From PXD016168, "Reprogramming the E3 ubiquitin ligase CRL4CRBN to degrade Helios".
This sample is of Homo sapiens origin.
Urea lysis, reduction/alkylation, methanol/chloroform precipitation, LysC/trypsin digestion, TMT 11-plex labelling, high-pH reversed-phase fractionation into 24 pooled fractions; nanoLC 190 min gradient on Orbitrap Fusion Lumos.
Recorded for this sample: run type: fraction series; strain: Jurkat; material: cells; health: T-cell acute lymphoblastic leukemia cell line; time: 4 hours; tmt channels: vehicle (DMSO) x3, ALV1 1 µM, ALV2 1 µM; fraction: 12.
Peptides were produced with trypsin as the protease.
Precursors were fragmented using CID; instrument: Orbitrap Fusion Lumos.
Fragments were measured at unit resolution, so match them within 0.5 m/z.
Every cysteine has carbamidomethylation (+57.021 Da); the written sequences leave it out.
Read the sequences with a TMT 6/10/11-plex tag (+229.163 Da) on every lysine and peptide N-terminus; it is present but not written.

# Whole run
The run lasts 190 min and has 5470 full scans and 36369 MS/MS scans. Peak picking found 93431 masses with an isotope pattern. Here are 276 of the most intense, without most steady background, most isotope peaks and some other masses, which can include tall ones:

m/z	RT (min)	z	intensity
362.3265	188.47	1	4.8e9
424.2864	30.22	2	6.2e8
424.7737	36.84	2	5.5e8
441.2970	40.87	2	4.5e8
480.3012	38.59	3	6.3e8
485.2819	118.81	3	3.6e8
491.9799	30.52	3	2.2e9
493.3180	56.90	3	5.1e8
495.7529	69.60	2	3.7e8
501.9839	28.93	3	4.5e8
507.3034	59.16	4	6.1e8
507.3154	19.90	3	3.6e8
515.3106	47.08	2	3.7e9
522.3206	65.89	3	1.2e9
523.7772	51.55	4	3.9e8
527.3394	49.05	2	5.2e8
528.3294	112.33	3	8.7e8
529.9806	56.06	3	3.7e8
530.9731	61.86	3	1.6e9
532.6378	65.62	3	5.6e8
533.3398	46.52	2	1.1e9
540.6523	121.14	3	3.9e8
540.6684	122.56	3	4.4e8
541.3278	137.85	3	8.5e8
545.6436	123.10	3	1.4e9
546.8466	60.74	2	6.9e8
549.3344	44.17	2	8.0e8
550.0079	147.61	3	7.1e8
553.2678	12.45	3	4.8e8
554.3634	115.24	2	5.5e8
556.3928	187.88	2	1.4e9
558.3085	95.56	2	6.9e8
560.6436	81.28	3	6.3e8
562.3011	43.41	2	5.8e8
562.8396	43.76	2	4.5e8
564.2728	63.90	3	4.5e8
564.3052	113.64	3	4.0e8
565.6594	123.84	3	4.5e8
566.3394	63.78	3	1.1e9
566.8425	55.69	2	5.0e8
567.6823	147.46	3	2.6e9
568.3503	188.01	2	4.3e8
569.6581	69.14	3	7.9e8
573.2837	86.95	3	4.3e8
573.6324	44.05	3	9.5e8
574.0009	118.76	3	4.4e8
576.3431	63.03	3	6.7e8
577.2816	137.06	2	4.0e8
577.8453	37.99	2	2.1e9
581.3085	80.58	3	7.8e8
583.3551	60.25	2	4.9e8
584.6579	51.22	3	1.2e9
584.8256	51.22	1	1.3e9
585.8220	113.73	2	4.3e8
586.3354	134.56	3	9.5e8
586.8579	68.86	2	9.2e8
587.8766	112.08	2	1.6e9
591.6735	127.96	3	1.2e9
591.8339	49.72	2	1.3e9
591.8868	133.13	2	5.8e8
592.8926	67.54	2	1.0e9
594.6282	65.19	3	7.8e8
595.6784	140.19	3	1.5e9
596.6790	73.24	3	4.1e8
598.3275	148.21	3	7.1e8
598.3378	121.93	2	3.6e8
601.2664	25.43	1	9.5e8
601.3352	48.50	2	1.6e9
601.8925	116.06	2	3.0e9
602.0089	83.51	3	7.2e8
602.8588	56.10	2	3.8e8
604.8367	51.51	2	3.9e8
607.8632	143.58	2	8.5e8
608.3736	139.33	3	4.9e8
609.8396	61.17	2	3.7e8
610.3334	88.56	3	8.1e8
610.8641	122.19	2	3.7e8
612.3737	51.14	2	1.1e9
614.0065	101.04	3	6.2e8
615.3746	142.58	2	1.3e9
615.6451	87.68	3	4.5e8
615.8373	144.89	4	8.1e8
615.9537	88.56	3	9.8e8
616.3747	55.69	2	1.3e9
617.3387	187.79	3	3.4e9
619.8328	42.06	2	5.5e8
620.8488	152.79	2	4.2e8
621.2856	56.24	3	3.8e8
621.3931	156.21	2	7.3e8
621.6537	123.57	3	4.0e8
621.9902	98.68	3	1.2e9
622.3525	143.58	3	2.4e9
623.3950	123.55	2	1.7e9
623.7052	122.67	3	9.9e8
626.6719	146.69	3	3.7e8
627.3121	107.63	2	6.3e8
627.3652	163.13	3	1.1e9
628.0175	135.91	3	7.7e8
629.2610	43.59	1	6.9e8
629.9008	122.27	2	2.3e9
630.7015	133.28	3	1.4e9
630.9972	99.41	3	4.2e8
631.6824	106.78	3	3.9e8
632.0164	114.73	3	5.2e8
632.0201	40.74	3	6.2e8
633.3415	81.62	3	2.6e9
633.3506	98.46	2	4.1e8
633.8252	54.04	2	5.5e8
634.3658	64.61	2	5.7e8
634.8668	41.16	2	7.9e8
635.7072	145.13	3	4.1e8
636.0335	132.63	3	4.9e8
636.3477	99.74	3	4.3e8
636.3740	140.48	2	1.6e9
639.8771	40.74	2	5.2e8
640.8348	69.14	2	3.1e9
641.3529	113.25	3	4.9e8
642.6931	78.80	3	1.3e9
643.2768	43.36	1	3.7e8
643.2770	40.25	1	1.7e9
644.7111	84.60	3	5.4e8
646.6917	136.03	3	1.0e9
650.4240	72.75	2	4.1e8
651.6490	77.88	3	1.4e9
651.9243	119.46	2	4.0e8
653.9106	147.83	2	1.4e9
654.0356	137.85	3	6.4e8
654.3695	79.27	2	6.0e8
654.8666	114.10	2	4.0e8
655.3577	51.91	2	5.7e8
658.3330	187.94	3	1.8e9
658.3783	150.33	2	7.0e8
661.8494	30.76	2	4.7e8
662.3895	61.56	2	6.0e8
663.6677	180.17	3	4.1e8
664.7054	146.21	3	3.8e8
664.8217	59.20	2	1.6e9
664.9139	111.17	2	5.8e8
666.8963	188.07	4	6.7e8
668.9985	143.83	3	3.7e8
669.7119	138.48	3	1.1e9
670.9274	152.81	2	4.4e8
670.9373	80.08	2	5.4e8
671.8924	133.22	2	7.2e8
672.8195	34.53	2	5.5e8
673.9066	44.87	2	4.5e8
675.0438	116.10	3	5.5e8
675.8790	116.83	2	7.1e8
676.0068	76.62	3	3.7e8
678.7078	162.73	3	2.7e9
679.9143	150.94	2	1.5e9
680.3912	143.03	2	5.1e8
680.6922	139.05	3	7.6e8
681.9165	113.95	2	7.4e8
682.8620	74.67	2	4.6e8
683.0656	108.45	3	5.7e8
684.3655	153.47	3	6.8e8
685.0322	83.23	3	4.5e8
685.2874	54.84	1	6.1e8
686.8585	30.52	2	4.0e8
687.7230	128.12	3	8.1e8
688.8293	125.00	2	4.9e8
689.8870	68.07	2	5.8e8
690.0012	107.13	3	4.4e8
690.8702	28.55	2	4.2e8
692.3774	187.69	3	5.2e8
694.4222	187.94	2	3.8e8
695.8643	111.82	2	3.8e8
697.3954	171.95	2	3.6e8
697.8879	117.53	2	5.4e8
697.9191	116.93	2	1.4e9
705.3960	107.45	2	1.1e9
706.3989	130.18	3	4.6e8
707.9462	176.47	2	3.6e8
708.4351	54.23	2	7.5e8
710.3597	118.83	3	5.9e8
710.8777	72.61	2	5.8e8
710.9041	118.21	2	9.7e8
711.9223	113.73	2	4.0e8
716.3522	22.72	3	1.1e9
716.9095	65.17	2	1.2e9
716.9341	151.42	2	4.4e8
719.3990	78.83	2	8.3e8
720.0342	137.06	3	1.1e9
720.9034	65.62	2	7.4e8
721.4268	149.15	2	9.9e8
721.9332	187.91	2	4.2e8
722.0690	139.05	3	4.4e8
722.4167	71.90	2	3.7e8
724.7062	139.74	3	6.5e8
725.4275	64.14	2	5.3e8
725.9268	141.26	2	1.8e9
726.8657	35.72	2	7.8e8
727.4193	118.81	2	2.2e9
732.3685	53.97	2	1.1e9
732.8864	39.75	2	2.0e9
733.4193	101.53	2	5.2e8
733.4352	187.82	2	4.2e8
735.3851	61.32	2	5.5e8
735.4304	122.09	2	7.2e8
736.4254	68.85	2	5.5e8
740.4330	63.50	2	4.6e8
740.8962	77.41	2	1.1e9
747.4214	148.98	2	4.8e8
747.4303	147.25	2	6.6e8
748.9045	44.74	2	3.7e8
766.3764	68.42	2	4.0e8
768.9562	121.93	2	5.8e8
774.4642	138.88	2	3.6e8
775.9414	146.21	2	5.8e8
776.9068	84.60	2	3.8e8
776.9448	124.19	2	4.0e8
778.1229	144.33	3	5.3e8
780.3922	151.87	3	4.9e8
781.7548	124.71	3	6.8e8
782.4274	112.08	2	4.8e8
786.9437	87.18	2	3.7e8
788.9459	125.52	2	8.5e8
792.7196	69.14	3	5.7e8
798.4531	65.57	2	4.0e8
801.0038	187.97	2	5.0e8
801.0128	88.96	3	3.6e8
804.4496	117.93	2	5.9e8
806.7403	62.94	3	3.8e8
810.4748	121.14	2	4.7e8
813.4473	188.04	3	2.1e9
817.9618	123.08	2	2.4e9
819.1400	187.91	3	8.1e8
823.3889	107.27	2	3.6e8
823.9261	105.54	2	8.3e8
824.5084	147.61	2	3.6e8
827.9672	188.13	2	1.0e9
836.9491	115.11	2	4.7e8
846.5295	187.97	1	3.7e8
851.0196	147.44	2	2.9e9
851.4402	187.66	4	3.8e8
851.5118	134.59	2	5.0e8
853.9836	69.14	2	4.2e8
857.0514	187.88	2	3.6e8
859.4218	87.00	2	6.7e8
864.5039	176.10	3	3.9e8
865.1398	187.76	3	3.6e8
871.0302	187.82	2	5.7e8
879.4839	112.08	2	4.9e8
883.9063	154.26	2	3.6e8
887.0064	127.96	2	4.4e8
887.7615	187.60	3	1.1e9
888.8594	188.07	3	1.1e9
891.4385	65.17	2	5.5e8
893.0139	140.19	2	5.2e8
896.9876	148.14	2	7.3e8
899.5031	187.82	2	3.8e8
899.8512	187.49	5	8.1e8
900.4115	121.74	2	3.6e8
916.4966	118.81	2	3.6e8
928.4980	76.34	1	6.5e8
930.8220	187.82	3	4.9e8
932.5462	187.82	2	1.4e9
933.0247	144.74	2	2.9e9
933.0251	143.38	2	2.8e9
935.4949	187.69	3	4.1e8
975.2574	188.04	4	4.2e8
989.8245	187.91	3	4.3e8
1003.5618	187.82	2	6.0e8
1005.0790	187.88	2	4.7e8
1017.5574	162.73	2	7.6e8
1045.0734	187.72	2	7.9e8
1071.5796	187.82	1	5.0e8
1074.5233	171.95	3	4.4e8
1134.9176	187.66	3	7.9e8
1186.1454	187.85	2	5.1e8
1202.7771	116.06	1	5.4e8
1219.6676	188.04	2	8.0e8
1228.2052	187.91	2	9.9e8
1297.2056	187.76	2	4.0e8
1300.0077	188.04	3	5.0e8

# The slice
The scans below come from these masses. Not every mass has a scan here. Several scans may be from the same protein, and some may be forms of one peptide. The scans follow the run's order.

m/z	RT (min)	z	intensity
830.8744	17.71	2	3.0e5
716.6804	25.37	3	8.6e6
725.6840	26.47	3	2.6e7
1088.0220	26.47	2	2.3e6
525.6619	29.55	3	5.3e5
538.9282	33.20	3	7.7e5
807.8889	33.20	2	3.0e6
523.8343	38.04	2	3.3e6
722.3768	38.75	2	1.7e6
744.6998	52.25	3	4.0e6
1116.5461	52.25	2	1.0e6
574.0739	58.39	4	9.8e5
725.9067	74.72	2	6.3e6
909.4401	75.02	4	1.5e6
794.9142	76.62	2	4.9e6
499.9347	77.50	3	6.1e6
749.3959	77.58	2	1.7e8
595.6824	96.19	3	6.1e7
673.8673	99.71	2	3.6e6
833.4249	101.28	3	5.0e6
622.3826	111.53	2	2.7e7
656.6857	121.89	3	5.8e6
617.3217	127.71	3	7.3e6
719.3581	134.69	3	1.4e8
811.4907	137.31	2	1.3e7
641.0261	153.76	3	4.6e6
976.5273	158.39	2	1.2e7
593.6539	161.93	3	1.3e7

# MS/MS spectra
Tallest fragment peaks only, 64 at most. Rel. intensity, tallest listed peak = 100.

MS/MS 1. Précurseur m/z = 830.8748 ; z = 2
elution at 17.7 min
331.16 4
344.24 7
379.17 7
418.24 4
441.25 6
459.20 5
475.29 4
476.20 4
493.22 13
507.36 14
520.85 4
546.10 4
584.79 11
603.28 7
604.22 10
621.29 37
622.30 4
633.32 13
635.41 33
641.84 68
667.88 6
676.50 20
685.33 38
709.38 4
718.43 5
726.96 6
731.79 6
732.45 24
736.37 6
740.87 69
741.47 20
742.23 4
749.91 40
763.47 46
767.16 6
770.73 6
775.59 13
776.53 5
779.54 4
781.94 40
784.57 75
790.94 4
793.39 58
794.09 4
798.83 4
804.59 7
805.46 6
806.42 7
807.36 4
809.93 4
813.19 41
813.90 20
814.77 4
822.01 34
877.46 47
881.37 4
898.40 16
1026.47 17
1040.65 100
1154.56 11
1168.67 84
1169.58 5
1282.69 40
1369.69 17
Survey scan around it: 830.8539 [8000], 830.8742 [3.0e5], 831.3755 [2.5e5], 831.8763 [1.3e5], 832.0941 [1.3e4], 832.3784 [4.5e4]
Call: NYQQNYQNSESG
Estimated confidence: near certain
Source protein: Y-box-binding protein 1 (YBX1, P67809)
Peak annotations:
379.17: y4
493.22: y5
621.29: y6
784.57: y7
898.40: y8
1026.47: y9
1154.56: y10
344.24: b1
507.36: b2
635.41: b3
763.47: b4
877.46: b5
1040.65: b6
1168.67: b7
1282.69: b8
1369.69: b9
475.29: y5-18
476.20: y5-17
603.28: y6-18
604.22: y6-17
881.37: y8-17
822.01: prec-18^2+
622.30: y6 iso1
1169.58: b7 iso1

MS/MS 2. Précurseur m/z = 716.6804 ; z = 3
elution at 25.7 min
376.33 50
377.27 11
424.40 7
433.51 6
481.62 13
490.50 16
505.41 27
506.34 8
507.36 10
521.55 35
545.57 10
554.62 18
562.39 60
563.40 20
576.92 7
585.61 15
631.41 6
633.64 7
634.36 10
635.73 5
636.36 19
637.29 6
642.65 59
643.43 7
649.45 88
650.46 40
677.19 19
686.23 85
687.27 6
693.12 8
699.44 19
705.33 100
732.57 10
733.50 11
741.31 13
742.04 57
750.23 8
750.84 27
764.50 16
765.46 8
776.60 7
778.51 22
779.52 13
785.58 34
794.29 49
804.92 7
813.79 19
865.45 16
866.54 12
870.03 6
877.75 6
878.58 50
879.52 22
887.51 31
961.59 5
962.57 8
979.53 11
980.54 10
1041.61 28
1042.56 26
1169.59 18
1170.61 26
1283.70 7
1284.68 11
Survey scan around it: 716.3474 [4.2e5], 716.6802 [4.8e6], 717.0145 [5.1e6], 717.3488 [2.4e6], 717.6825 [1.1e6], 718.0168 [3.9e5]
Call: NYQ[+0.9840]QNYQNSESGEK
Estimated confidence: toss-up
Also possible: N[+0.9840]YQQNYQNSESGEK [long shot]
Source protein: Y-box-binding protein 1 (YBX1, P67809)
Peak annotations, taking the likeliest candidate:
376.33: y1
505.41: y2
562.39: y3
649.45: y4
778.51: y5
865.45: y6
433.51: y6^2+
979.53: y7
490.50: y7^2+
554.62: y8^2+
693.12: y10^2+
507.36: b2
636.36: b3
764.50: b4
878.58: b5
1041.61: b6
521.55: b6^2+
1169.59: b7
585.61: b7^2+
1283.70: b8
642.65: b8^2+
686.23: b9^2+
794.29: b11^2+
631.41: y4-18
961.59: y7-18
962.57: y7-17
377.27: y1 iso1
506.34: y2 iso1
563.40: y3 iso1
637.29: b3 iso1
650.46: y4 iso1
765.46: b4 iso1
779.52: y5 iso1
879.52: b5 iso1

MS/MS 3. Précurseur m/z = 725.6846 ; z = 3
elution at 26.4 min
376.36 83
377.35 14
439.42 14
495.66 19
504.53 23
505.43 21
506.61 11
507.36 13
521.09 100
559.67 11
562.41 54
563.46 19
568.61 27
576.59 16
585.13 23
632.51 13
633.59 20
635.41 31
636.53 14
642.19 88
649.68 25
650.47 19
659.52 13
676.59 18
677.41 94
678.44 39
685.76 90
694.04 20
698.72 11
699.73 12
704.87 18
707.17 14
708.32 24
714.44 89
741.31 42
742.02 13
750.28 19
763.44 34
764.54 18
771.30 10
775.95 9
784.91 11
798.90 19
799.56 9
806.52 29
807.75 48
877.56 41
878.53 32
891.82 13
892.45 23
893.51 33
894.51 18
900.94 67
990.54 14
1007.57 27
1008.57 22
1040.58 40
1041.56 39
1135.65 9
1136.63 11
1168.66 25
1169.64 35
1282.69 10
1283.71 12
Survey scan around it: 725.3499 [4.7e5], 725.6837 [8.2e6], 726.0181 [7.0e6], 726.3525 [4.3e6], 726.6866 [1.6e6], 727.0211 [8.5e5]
Compared with scan 1, this peptide measures about 514.30 Da heavier. Shared peaks include that scan's b2, b3, b4, b5, b6, b7 and b8. Moved by the same mass: that scan's y4 to 893.51 (y6 here), y5 to 1007.57 (y7 here), y6 to 1135.65 (y8 here).
Call: NYQQNYQNSES[+27.9949]GEK
Estimated confidence: very likely
Source protein: Y-box-binding protein 1 (YBX1, P67809)
Peak annotations:
376.36: y1
505.43: y2
562.41: y3
677.41: y4
806.52: y5
893.51: y6
1007.57: y7
504.53: y7^2+
1135.65: y8
568.61: y8^2+
707.17: y10^2+
507.36: b2
635.41: b3
763.44: b4
877.56: b5
1040.58: b6
1168.66: b7
585.13: b7^2+
1282.69: b8
642.19: b8^2+
685.76: b9^2+
807.75: b11^2+
990.54: y7-17
676.59: b9-18^2+
377.35: y1 iso1
563.46: y3 iso1
636.53: b3 iso1
678.44: y4 iso1
764.54: b4 iso1
894.51: y6 iso1
1008.57: y7 iso1

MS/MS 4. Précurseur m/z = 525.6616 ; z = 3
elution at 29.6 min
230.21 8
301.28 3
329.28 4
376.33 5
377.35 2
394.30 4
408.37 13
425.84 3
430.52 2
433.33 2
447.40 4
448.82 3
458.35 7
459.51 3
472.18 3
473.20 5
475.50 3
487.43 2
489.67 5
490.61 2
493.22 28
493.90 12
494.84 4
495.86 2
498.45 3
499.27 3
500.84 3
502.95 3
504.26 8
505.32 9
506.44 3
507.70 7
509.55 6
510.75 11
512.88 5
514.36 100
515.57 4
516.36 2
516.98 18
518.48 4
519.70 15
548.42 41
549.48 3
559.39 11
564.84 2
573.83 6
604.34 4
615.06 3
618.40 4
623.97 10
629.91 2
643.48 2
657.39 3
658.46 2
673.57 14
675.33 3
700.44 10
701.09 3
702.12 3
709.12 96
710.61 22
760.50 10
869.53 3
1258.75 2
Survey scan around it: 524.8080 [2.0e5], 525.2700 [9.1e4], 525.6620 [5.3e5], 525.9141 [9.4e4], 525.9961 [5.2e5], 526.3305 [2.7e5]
Call: unknown

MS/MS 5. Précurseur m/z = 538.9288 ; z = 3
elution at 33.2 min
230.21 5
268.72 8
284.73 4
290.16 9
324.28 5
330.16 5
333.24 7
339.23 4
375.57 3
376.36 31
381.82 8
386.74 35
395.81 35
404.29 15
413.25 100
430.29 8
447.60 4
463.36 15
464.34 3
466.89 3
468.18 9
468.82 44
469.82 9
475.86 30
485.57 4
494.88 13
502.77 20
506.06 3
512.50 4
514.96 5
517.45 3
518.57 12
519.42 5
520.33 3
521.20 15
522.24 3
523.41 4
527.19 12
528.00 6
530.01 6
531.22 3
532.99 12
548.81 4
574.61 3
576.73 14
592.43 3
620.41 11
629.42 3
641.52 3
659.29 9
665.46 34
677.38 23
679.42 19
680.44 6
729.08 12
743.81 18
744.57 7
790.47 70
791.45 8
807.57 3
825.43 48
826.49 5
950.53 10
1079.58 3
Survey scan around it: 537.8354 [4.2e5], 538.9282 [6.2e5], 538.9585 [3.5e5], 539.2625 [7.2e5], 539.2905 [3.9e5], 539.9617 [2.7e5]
Call: DACTICECK
Estimated confidence: near certain
Source protein: Peroxidasin homolog (PXDN, Q92626)
Peak annotations:
376.36: y1
268.72: y2^2+
665.46: y3
333.24: y3^2+
825.43: y4
413.25: y4^2+
677.38: b4
339.23: b4^2+
790.47: b5
395.81: b5^2+
950.53: b6
475.86: b6^2+
1079.58: b7
620.41: b8^2+
404.29: y4-18^2+
659.29: b4-18
386.74: b5-18^2+
466.89: b6-18^2+
532.99: prec-18^3+
791.45: b5 iso1
826.49: y4 iso1

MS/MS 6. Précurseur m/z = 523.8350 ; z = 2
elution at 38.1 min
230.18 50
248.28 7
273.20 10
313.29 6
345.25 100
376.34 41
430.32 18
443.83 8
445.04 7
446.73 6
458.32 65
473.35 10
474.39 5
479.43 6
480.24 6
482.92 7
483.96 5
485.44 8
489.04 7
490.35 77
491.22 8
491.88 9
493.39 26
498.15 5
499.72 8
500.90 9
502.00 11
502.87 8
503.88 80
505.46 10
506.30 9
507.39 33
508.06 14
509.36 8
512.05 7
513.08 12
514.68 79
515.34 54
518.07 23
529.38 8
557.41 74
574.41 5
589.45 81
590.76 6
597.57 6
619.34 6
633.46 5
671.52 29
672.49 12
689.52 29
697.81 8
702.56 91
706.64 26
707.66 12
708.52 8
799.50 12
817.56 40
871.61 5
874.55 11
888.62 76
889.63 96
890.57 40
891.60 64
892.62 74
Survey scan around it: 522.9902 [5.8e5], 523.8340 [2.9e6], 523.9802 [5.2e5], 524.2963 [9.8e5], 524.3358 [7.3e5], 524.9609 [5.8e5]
Call: no confident match

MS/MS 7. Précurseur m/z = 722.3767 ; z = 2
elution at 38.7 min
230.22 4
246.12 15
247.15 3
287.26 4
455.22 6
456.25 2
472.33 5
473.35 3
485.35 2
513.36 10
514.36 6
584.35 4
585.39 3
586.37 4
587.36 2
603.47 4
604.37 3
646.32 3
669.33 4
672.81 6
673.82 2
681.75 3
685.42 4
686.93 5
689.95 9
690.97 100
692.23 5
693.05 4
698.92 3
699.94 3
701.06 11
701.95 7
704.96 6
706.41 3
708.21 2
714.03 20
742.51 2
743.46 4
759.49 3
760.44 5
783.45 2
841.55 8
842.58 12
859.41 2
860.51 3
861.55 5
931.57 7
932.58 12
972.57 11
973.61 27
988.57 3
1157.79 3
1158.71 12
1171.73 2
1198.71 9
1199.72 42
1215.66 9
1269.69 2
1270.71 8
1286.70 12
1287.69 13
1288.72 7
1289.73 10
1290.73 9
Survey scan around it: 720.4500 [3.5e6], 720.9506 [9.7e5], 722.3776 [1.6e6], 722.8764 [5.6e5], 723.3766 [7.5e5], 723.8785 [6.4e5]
Call: GPEATGVMPEAR
Estimated confidence: near certain
Source protein: EH domain-binding protein 1-like protein 1 (EHBP1L1, Q8N3D4)
Peak annotations:
246.12: y2
472.33: y4
603.47: y5
759.49: y7
860.51: y8
931.57: y9
287.26: b1
513.36: b3
584.35: b4
841.55: b7
972.57: b8
1198.71: b10
1269.69: b11
455.22: y4-17
586.37: y5-17
842.58: y8-18
485.35: a3
456.25: y4-17 iso1

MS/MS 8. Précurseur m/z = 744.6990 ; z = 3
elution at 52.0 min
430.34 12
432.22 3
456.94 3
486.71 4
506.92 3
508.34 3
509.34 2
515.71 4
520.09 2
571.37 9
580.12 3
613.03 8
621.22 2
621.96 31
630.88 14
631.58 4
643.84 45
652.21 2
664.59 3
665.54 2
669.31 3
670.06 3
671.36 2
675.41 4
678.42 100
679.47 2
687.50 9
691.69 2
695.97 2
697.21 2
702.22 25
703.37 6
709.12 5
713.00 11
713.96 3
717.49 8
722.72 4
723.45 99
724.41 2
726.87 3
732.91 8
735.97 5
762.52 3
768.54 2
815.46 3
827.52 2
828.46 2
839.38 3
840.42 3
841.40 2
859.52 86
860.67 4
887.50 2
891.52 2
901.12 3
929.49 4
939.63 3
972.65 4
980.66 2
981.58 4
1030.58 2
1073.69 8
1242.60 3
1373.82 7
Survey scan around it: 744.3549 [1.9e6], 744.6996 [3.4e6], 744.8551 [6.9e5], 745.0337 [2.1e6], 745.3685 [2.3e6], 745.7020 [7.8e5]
Call: QQSGNANTETLPSGWEQR
Estimated confidence: near certain
Source protein: NEDD4-like E3 ubiquitin-protein ligase WWP1 (WWP1, Q9H0M0)
Peak annotations:
675.41: y5
762.52: y6
859.52: y7
430.34: y7^2+
972.65: y8
1073.69: y9
815.46: b6
1030.58: b8
630.88: b10^2+
1373.82: b11
687.50: b11^2+
901.12: b15^2+
571.37: b9-18^2+
621.96: b10-18^2+
678.42: b11-18^2+
860.67: y7 iso1

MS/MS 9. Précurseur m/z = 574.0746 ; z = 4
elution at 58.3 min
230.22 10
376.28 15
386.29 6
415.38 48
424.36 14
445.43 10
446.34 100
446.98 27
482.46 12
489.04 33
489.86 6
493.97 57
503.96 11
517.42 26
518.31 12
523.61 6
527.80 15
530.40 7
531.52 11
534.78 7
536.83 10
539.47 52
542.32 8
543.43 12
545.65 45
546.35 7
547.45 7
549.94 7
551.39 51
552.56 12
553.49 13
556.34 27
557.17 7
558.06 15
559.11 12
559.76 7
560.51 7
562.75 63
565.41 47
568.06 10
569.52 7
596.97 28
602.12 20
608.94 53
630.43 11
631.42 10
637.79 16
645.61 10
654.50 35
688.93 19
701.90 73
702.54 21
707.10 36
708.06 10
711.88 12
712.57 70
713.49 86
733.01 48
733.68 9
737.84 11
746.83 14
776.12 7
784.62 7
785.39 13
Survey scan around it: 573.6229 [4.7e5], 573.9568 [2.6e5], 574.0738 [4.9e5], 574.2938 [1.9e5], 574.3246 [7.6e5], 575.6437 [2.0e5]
Call: RLPQFDDDADTGKK
Estimated confidence: near certain
Source protein: Zinc finger HIT domain-containing protein 1 (ZNHIT1, O43257)
Peak annotations:
376.28: y1
733.68: y2
446.34: y4^2+
503.96: y5^2+
539.47: y6^2+
596.97: y7^2+
654.50: y8^2+
711.88: y9^2+
785.39: y10^2+
386.29: b1
493.97: b6^2+
551.39: b7^2+
608.94: b8^2+
701.90: b10^2+

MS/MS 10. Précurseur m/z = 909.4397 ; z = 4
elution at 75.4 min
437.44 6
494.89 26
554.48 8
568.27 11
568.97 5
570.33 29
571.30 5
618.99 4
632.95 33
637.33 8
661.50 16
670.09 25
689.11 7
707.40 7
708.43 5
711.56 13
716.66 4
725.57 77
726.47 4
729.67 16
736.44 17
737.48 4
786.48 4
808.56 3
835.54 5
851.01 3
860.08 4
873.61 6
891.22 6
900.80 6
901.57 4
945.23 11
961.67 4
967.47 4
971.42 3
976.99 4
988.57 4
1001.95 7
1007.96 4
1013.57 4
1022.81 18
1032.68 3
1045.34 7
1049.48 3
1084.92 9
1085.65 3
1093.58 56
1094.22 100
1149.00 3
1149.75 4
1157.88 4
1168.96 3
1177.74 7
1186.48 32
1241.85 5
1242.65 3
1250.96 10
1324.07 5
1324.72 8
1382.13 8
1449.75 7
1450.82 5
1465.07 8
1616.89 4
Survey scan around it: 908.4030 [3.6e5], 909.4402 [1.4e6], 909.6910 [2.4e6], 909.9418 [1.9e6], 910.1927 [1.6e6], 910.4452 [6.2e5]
Call: DEYVHDFEGQPSLSTEGHSIQTIQHPPSNR
Estimated confidence: near certain
Source protein: Mothers against decapentaplegic homolog 4 (SMAD4, Q13485)
Peak annotations:
570.33: y5
707.40: y6
835.54: y7
1177.74: y10
786.48: y14^2+
851.01: y15^2+
945.23: y17^2+
1093.58: y20^2+
729.67: y20^3+
1186.48: y22^2+
1250.96: y23^2+
1382.13: y25^2+
637.33: b3
736.44: b4
873.61: b5
437.44: b5^2+
988.57: b6
494.89: b6^2+
568.27: b7^2+
632.95: b8^2+
661.50: b9^2+
1449.75: b10
725.57: b10^2+
1465.07: b24^2+
1022.81: b25^3+
1084.92: y20-18^2+ or y20-17^2+
571.30: y5 iso1
737.48: b4 iso1
1450.82: b10 iso1

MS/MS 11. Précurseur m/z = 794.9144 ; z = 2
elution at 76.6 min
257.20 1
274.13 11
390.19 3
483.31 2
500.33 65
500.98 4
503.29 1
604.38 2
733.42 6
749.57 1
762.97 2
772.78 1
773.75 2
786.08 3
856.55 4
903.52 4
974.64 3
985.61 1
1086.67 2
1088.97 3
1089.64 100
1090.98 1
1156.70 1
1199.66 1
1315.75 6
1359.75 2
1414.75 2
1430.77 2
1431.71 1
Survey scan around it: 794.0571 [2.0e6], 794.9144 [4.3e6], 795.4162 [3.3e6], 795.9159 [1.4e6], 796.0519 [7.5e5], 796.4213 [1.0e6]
Call: CITEGLADPEVR
Estimated confidence: near certain
Source protein: Fanconi-associated nuclease 1 (FAN1, Q9Y2M0)
Peak annotations:
274.13: y2
500.33: y4
856.55: y8
1086.67: y10
390.19: b1
503.29: b2
604.38: b3
733.42: b4
903.52: b6
974.64: b7
1089.64: b8
1315.75: b10
1414.75: b11
483.31: y4-17
786.08: prec-18^2+

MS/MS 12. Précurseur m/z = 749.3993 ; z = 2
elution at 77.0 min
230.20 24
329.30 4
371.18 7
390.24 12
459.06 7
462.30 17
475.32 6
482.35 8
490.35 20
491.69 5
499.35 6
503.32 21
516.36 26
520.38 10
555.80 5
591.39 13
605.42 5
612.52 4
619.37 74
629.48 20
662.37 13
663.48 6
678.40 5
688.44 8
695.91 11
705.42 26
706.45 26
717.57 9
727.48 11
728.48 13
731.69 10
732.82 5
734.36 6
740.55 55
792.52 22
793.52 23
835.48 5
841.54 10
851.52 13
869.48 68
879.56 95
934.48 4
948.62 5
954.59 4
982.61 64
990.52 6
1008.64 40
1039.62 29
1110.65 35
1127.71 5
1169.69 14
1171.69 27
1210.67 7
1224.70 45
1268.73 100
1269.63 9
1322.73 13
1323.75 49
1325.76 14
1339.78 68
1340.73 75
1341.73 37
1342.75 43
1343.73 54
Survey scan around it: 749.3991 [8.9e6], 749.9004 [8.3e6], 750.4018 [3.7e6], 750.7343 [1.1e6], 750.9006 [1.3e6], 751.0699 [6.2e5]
Call: PYESYIGANVR
Estimated confidence: near certain
Source protein: Vacuolar protein sorting-associated protein 26A (VPS26A, O75436)
Peak annotations:
516.36: y5
629.48: y6
792.52: y7
879.56: y8
1008.64: y9
1171.69: y10
490.35: b2
619.37: b3
706.45: b4
869.48: b5
982.61: b6
1039.62: b7
1110.65: b8
1224.70: b9
1323.75: b10
499.35: y5-17
612.52: y6-17
990.52: y9-18
688.44: b4-18
851.52: b5-18
462.30: a2
591.39: a3
678.40: a4
841.54: a5
954.59: a6
740.55: prec-18^2+

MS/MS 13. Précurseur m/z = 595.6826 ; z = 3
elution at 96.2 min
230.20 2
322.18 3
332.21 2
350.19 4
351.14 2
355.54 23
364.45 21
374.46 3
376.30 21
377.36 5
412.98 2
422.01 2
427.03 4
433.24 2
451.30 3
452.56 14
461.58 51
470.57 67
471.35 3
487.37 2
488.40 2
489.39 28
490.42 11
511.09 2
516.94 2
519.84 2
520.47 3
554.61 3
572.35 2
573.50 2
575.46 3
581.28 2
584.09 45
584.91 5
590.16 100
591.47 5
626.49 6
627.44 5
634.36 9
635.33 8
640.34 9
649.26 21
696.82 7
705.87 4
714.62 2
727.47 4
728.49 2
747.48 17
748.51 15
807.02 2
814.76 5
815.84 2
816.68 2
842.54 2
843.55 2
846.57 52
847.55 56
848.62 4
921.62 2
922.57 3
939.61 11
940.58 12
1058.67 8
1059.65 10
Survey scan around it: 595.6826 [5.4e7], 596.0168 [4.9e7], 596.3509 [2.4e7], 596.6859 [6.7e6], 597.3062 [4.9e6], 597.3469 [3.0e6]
Call: EQFLVPDHTIK
Estimated confidence: near certain
Source protein: Glucose-induced degradation protein 4 homolog (GID4, Q8IVV7)
Peak annotations:
376.30: y1
489.39: y2
727.47: y4
364.45: y4^2+
842.54: y5
939.61: y6
470.57: y6^2+
519.84: y7^2+
487.37: b2
634.36: b3
747.48: b4
846.57: b5
1058.67: b7
921.62: y6-18
922.57: y6-17
377.36: y1 iso1
490.42: y2 iso1
728.49: y4 iso1

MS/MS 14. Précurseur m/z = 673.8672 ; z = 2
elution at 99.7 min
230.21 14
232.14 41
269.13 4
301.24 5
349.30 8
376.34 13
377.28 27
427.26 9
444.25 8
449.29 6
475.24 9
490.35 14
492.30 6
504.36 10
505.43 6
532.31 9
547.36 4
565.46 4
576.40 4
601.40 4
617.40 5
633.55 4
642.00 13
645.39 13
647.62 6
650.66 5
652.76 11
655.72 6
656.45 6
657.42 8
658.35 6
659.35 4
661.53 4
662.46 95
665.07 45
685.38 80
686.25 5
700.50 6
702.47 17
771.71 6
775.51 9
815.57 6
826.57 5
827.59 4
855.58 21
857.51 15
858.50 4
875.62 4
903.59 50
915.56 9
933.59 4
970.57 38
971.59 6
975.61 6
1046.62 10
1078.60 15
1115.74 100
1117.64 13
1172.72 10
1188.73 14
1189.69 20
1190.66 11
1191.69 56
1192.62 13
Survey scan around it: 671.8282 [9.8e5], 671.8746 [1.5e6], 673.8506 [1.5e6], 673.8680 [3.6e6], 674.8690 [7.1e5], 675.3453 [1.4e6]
Call: FLGDLQPDGR
Estimated confidence: near certain
Source protein: MPN domain-containing protein (MPND, Q8N594)
Peak annotations:
232.14: y2
444.25: y4
685.38: y6
857.51: y8
970.57: y9
377.28: b1
490.35: b2
547.36: b3
662.46: b4
775.51: b5
903.59: b6
1115.74: b8
1172.72: b9
427.26: y4-17
645.39: b4-17
349.30: a1
875.62: a6
665.07: prec-18^2+
686.25: y6 iso1
858.50: y8 iso1
971.59: y9 iso1

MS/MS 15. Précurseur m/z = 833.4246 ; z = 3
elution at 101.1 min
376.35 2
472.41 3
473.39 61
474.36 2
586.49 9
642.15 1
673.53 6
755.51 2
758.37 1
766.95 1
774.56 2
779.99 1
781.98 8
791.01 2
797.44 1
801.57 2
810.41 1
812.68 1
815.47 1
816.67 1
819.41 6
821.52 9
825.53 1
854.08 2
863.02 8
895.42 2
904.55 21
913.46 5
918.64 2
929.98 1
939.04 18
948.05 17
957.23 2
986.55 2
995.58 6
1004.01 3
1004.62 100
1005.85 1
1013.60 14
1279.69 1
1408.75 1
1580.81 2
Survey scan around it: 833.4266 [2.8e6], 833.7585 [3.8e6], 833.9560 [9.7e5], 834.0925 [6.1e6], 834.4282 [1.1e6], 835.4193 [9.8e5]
Call: EELM[+15.9949]SSDLEETAGSTSIPK
Estimated confidence: near certain
Source protein: Nucleolar protein 56 (NOP56, O00567)
Peak annotations:
376.35: y1
473.39: y2
586.49: y3
673.53: y4
774.56: y5
918.64: y7
1279.69: b9
1408.75: b10
1580.81: b12
791.01: b12^2+
819.41: b13^2+
863.02: b14^2+
913.46: b15^2+
957.23: b16^2+
1013.60: b17^2+
781.98: b12-18^2+
854.08: b14-18^2+
948.05: b16-18^2+
1004.62: b17-18^2+
904.55: b15-18^2+ or b6-18
474.36: y2 iso1

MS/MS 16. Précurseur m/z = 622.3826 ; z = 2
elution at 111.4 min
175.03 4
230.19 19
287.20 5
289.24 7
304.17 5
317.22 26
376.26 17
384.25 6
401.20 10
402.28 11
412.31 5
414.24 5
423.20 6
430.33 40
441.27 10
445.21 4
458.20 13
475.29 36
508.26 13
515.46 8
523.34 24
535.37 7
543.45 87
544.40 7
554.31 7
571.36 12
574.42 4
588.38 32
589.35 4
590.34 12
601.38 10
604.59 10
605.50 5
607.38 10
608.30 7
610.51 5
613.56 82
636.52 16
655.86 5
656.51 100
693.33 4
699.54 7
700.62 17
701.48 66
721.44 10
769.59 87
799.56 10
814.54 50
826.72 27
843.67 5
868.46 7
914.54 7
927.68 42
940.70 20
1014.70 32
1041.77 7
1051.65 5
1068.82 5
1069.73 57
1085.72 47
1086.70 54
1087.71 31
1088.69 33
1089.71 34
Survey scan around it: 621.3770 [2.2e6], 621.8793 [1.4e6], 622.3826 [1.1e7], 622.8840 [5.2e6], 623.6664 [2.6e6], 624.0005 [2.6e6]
Call: SLLLLGNER
Estimated confidence: near certain
Source protein: tRNA (guanosine(18)-2'-O)-methyltransferase TARBP1 (TARBP1, Q13395)
Peak annotations:
175.03: y1
304.17: y2
475.29: y4
588.38: y5
701.48: y6
814.54: y7
927.68: y8
317.22: b1
430.33: b2
543.45: b3
656.51: b4
769.59: b5
826.72: b6
940.70: b7
1069.73: b8
287.20: y2-17
401.20: y3-17
458.20: y4-17
571.36: y5-17
412.31: b2-18
1051.65: b8-18
289.24: a1
402.28: a2
515.46: a3
1041.77: a8
613.56: prec-18^2+
544.40: b3 iso1
589.35: y5 iso1

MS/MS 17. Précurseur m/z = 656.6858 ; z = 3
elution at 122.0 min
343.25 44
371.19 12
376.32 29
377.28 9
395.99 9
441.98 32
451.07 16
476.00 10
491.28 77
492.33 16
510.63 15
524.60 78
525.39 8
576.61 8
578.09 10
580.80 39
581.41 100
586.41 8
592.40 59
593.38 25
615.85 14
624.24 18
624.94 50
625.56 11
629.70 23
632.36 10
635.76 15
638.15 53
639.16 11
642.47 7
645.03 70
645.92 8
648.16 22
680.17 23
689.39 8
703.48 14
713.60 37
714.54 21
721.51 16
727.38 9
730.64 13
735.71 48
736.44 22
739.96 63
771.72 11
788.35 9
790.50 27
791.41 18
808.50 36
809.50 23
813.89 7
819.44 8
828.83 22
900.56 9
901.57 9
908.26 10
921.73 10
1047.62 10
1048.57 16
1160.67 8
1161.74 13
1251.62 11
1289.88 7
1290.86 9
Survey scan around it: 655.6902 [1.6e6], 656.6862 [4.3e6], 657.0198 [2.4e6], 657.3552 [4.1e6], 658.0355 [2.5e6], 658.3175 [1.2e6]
Call: IPPSEM[+15.9949]FLSETDK
Estimated confidence: near certain
Source protein: Cysteine--tRNA ligase, cytoplasmic (CARS1, P49589)
Peak annotations:
376.32: y1
491.28: y2
592.40: y3
721.51: y4
808.50: y5
813.89: y12^2+
343.25: b1
900.56: b6
451.07: b6^2+
1047.62: b7
524.60: b7^2+
1160.67: b8
580.80: b8^2+
441.98: b6-18^2+
377.28: y1 iso1
492.33: y2 iso1
593.38: y3 iso1
809.50: y5 iso1

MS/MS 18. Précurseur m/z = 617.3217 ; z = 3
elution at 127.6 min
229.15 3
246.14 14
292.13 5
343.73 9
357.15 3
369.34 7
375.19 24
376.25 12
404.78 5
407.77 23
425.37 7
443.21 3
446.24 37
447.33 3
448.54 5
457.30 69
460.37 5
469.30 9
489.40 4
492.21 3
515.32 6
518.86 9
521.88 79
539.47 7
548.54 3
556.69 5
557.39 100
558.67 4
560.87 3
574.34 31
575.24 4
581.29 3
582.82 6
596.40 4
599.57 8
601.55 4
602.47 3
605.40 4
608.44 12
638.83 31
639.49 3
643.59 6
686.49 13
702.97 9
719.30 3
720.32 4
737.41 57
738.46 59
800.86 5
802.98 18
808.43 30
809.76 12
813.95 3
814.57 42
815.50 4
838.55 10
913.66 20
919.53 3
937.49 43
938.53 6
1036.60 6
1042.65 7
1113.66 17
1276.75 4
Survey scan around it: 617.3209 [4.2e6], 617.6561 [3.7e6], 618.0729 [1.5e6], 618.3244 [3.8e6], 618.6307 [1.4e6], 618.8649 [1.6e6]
Call: DVLEQVEAYQAEAR
Estimated confidence: near certain
Source protein: Lysine-specific demethylase 5D (KDM5D, Q9BY66)
Peak annotations:
246.14: y2
375.19: y3
446.24: y4
574.34: y5
737.41: y6
369.34: y6^2+
808.43: y7
404.78: y7^2+
937.49: y8
469.30: y8^2+
1036.60: y9
518.86: y9^2+
582.82: y10^2+
686.49: b4
343.73: b4^2+
814.57: b5
407.77: b5^2+
913.66: b6
457.30: b6^2+
1042.65: b7
521.88: b7^2+
1113.66: b8
1276.75: b9
638.83: b9^2+
702.97: b10^2+
738.46: b11^2+
802.98: b12^2+
838.55: b13^2+
229.15: y2-17
357.15: y3-18
719.30: y6-18
460.37: y8-18^2+
539.47: b3-18
557.39: b3 or b8^2+
447.33: y4 iso1
575.24: y5 iso1
815.50: b5 iso1
938.53: y8 iso1

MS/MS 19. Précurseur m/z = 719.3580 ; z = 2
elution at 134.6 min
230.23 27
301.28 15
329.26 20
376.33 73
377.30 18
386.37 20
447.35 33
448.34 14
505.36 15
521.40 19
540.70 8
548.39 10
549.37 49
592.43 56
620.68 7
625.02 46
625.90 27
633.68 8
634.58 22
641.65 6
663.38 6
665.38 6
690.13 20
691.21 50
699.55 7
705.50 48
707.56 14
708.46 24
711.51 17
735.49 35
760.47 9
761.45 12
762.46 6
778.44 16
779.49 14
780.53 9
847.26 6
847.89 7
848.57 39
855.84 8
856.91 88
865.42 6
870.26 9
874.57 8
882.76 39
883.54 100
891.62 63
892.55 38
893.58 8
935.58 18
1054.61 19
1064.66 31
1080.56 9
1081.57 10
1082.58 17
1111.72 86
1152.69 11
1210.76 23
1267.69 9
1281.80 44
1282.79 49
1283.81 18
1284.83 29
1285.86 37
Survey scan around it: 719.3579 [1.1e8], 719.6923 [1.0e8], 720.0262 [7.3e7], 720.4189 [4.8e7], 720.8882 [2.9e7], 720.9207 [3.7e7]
Call: no peptide assigned

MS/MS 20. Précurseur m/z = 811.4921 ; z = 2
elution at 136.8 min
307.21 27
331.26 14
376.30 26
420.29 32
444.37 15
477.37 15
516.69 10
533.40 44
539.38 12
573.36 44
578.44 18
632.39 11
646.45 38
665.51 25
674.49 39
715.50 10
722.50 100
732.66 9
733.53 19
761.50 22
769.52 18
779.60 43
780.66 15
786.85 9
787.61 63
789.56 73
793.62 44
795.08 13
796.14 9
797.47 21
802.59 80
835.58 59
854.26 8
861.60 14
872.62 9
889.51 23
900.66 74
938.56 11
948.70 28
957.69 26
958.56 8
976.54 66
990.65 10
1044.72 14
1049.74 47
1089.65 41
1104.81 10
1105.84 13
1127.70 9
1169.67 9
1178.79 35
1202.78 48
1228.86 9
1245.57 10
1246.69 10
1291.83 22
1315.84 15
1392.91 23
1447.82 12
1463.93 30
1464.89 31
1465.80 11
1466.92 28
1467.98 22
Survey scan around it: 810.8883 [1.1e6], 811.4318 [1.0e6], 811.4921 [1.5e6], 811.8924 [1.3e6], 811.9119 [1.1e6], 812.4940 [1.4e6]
Call: TIETLLGSTTK
Estimated confidence: near certain
Source protein: DNA polymerase epsilon subunit 2 (POLE2, P56282)
Peak annotations:
376.30: y1
477.37: y2
578.44: y3
665.51: y4
722.50: y5
835.58: y6
948.70: y7
1049.74: y8
1178.79: y9
1291.83: y10
331.26: b1
444.37: b2
573.36: b3
674.49: b4
787.61: b5
900.66: b6
957.69: b7
1044.72: b8
1246.69: b10
769.52: b5-18
1127.70: b9-18
1228.86: b10-18
872.62: a6
646.45: y10^2+ or a4
802.59: prec-18^2+
958.56: b7 iso1

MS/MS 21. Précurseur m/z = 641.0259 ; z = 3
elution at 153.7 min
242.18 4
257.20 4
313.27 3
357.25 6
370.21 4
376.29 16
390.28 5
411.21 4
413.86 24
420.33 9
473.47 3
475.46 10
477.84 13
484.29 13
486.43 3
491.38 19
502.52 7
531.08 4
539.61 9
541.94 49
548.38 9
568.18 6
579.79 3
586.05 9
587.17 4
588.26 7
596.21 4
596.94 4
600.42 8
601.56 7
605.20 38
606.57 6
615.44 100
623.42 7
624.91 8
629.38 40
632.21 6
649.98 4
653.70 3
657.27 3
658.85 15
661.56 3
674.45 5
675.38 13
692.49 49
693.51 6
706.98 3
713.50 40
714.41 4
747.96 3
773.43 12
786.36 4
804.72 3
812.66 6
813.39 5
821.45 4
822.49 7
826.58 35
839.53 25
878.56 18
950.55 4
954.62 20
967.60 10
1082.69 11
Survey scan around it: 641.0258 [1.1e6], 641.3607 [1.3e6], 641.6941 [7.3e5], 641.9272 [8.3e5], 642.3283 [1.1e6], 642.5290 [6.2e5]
Call: CPLLLQQFSNDK
Estimated confidence: near certain
Source protein: Histone-lysine N-methyltransferase SUV39H2 (SUV39H2, Q9H5I1)
Peak annotations:
376.29: y1
491.38: y2
692.49: y4
839.53: y5
420.33: y5^2+
967.60: y6
484.29: y6^2+
548.38: y7^2+
605.20: y8^2+
661.56: y9^2+
390.28: b1
600.42: b3
713.50: b4
826.58: b5
413.86: b5^2+
954.62: b6
477.84: b6^2+
1082.69: b7
541.94: b7^2+
615.44: b8^2+
658.85: b9^2+
773.43: b11^2+
674.45: y4-18
675.38: y4-17
822.49: y5-17
950.55: y6-17
475.46: y6-18^2+
706.98: b10-18^2+
693.51: y4 iso1
714.41: b4 iso1

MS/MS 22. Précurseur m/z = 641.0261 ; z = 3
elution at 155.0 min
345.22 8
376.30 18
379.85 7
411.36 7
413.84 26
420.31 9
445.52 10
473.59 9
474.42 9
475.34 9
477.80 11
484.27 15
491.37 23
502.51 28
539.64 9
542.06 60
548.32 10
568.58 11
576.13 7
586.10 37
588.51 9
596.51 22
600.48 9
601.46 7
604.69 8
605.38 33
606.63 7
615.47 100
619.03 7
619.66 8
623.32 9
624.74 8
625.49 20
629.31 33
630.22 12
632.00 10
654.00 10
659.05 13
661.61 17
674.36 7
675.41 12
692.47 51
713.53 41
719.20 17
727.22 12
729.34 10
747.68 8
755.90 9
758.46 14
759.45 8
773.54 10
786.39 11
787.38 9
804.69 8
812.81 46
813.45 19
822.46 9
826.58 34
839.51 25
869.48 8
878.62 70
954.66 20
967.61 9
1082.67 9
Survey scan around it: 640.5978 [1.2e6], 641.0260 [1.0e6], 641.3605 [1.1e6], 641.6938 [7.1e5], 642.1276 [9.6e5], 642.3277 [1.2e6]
The same precursor as scan 21. Shared peaks include that scan's y2, y4, y5, y5^2+, y6, y6^2+, y7^2+ and y9^2+.
Call: CPLLLQQFSNDK
Estimated confidence: near certain
Source protein: Histone-lysine N-methyltransferase SUV39H2 (SUV39H2, Q9H5I1)
Peak annotations:
376.30: y1
491.37: y2
605.38: y3
692.47: y4
839.51: y5
420.31: y5^2+
967.61: y6
484.27: y6^2+
548.32: y7^2+
661.61: y9^2+
600.48: b3
713.53: b4
826.58: b5
954.66: b6
477.80: b6^2+
1082.67: b7
542.06: b7^2+
615.47: b8^2+
659.05: b9^2+
773.54: b11^2+
674.36: y4-18
675.41: y4-17
822.46: y5-17
606.63: b8-18^2+

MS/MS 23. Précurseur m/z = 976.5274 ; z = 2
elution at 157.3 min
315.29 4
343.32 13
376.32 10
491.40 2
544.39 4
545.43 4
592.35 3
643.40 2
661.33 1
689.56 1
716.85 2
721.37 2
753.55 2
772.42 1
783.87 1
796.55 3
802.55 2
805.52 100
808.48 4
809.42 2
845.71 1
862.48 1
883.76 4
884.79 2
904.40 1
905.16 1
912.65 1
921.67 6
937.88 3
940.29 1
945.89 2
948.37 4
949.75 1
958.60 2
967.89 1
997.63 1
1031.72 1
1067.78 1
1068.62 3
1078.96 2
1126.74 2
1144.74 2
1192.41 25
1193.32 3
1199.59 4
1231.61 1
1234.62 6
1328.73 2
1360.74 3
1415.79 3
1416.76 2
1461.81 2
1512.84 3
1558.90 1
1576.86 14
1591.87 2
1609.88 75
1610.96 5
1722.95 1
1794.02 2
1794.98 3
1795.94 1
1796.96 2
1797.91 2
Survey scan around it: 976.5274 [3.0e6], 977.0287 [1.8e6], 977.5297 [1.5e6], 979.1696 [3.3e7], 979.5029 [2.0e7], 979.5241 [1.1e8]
Relative to scan 17, this peptide measures about 16.00 Da lighter. Recurring here: scan 17's b1, y1, y2, y3, y4 and y5. Moved by the same mass, divided by the ion's charge: scan 17's y12^2+ to 805.52.
Call: IPPSEMFLSETDK
Estimated confidence: near certain
Source protein: Cysteine--tRNA ligase, cytoplasmic (CARS1, P49589)
Peak annotations:
376.32: y1
491.40: y2
592.35: y3
721.37: y4
808.48: y5
921.67: y6
1068.62: y7
1199.59: y8
1415.79: y10
1512.84: y11
1609.88: y12
805.52: y12^2+
343.32: b1
1360.74: b10
1461.81: b11
1576.86: b12
1591.87: y12-18
796.55: y12-18^2+
315.29: a1
809.42: y5 iso1
1416.76: y10 iso1
1610.96: y12 iso1

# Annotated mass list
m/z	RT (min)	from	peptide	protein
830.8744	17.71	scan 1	NYQQNYQNSESG	YBX1
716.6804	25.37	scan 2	NYQ[+0.9840]QNYQNSESGEK (site uncertain)	YBX1
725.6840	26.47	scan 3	NYQQNYQNSES[+27.9949]GEK	YBX1
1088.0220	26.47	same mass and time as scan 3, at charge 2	NYQQNYQNSES[+27.9949]GEK	YBX1
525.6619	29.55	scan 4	unknown	-
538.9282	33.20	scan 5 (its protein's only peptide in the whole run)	DACTICECK	PXDN (rests on one peptide)
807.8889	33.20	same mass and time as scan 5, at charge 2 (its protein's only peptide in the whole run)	DACTICECK	PXDN (rests on one peptide)
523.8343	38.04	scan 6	unknown	-
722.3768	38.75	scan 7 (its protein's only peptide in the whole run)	GPEATGVMPEAR	EHBP1L1 (rests on one peptide)
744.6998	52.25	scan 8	QQSGNANTETLPSGWEQR	WWP1
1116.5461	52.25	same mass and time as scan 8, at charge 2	QQSGNANTETLPSGWEQR	WWP1
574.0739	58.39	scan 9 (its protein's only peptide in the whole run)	RLPQFDDDADTGKK	ZNHIT1 (rests on one peptide)
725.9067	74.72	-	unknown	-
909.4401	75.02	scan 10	DEYVHDFEGQPSLSTEGHSIQTIQHPPSNR	SMAD4
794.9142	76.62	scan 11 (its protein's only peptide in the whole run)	CITEGLADPEVR	FAN1 (rests on one peptide)
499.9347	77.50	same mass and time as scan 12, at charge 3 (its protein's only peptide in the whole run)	PYESYIGANVR	VPS26A (rests on one peptide)
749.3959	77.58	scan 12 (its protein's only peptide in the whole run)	PYESYIGANVR	VPS26A (rests on one peptide)
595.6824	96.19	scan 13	EQFLVPDHTIK	GID4
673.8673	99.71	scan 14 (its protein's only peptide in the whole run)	FLGDLQPDGR	MPND (rests on one peptide)
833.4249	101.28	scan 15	EELM[+15.9949]SSDLEETAGSTSIPK	NOP56
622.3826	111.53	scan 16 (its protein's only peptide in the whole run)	SLLLLGNER	TARBP1 (rests on one peptide)
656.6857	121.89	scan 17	IPPSEM[+15.9949]FLSETDK	CARS1
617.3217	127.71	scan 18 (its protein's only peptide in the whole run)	DVLEQVEAYQAEAR	KDM5D (rests on one peptide)
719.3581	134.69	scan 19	unknown	-
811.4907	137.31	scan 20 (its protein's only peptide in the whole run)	TIETLLGSTTK	POLE2 (rests on one peptide)
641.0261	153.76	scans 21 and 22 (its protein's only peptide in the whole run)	CPLLLQQFSNDK	SUV39H2 (rests on one peptide)
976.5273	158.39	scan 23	IPPSEMFLSETDK	CARS1
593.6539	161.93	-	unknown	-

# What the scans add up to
- Scans 1, 2 and 3: 2 peptides of Y-box-binding protein 1 (YBX1, P67809). These scans cover residues 157-170 of its 324 residues.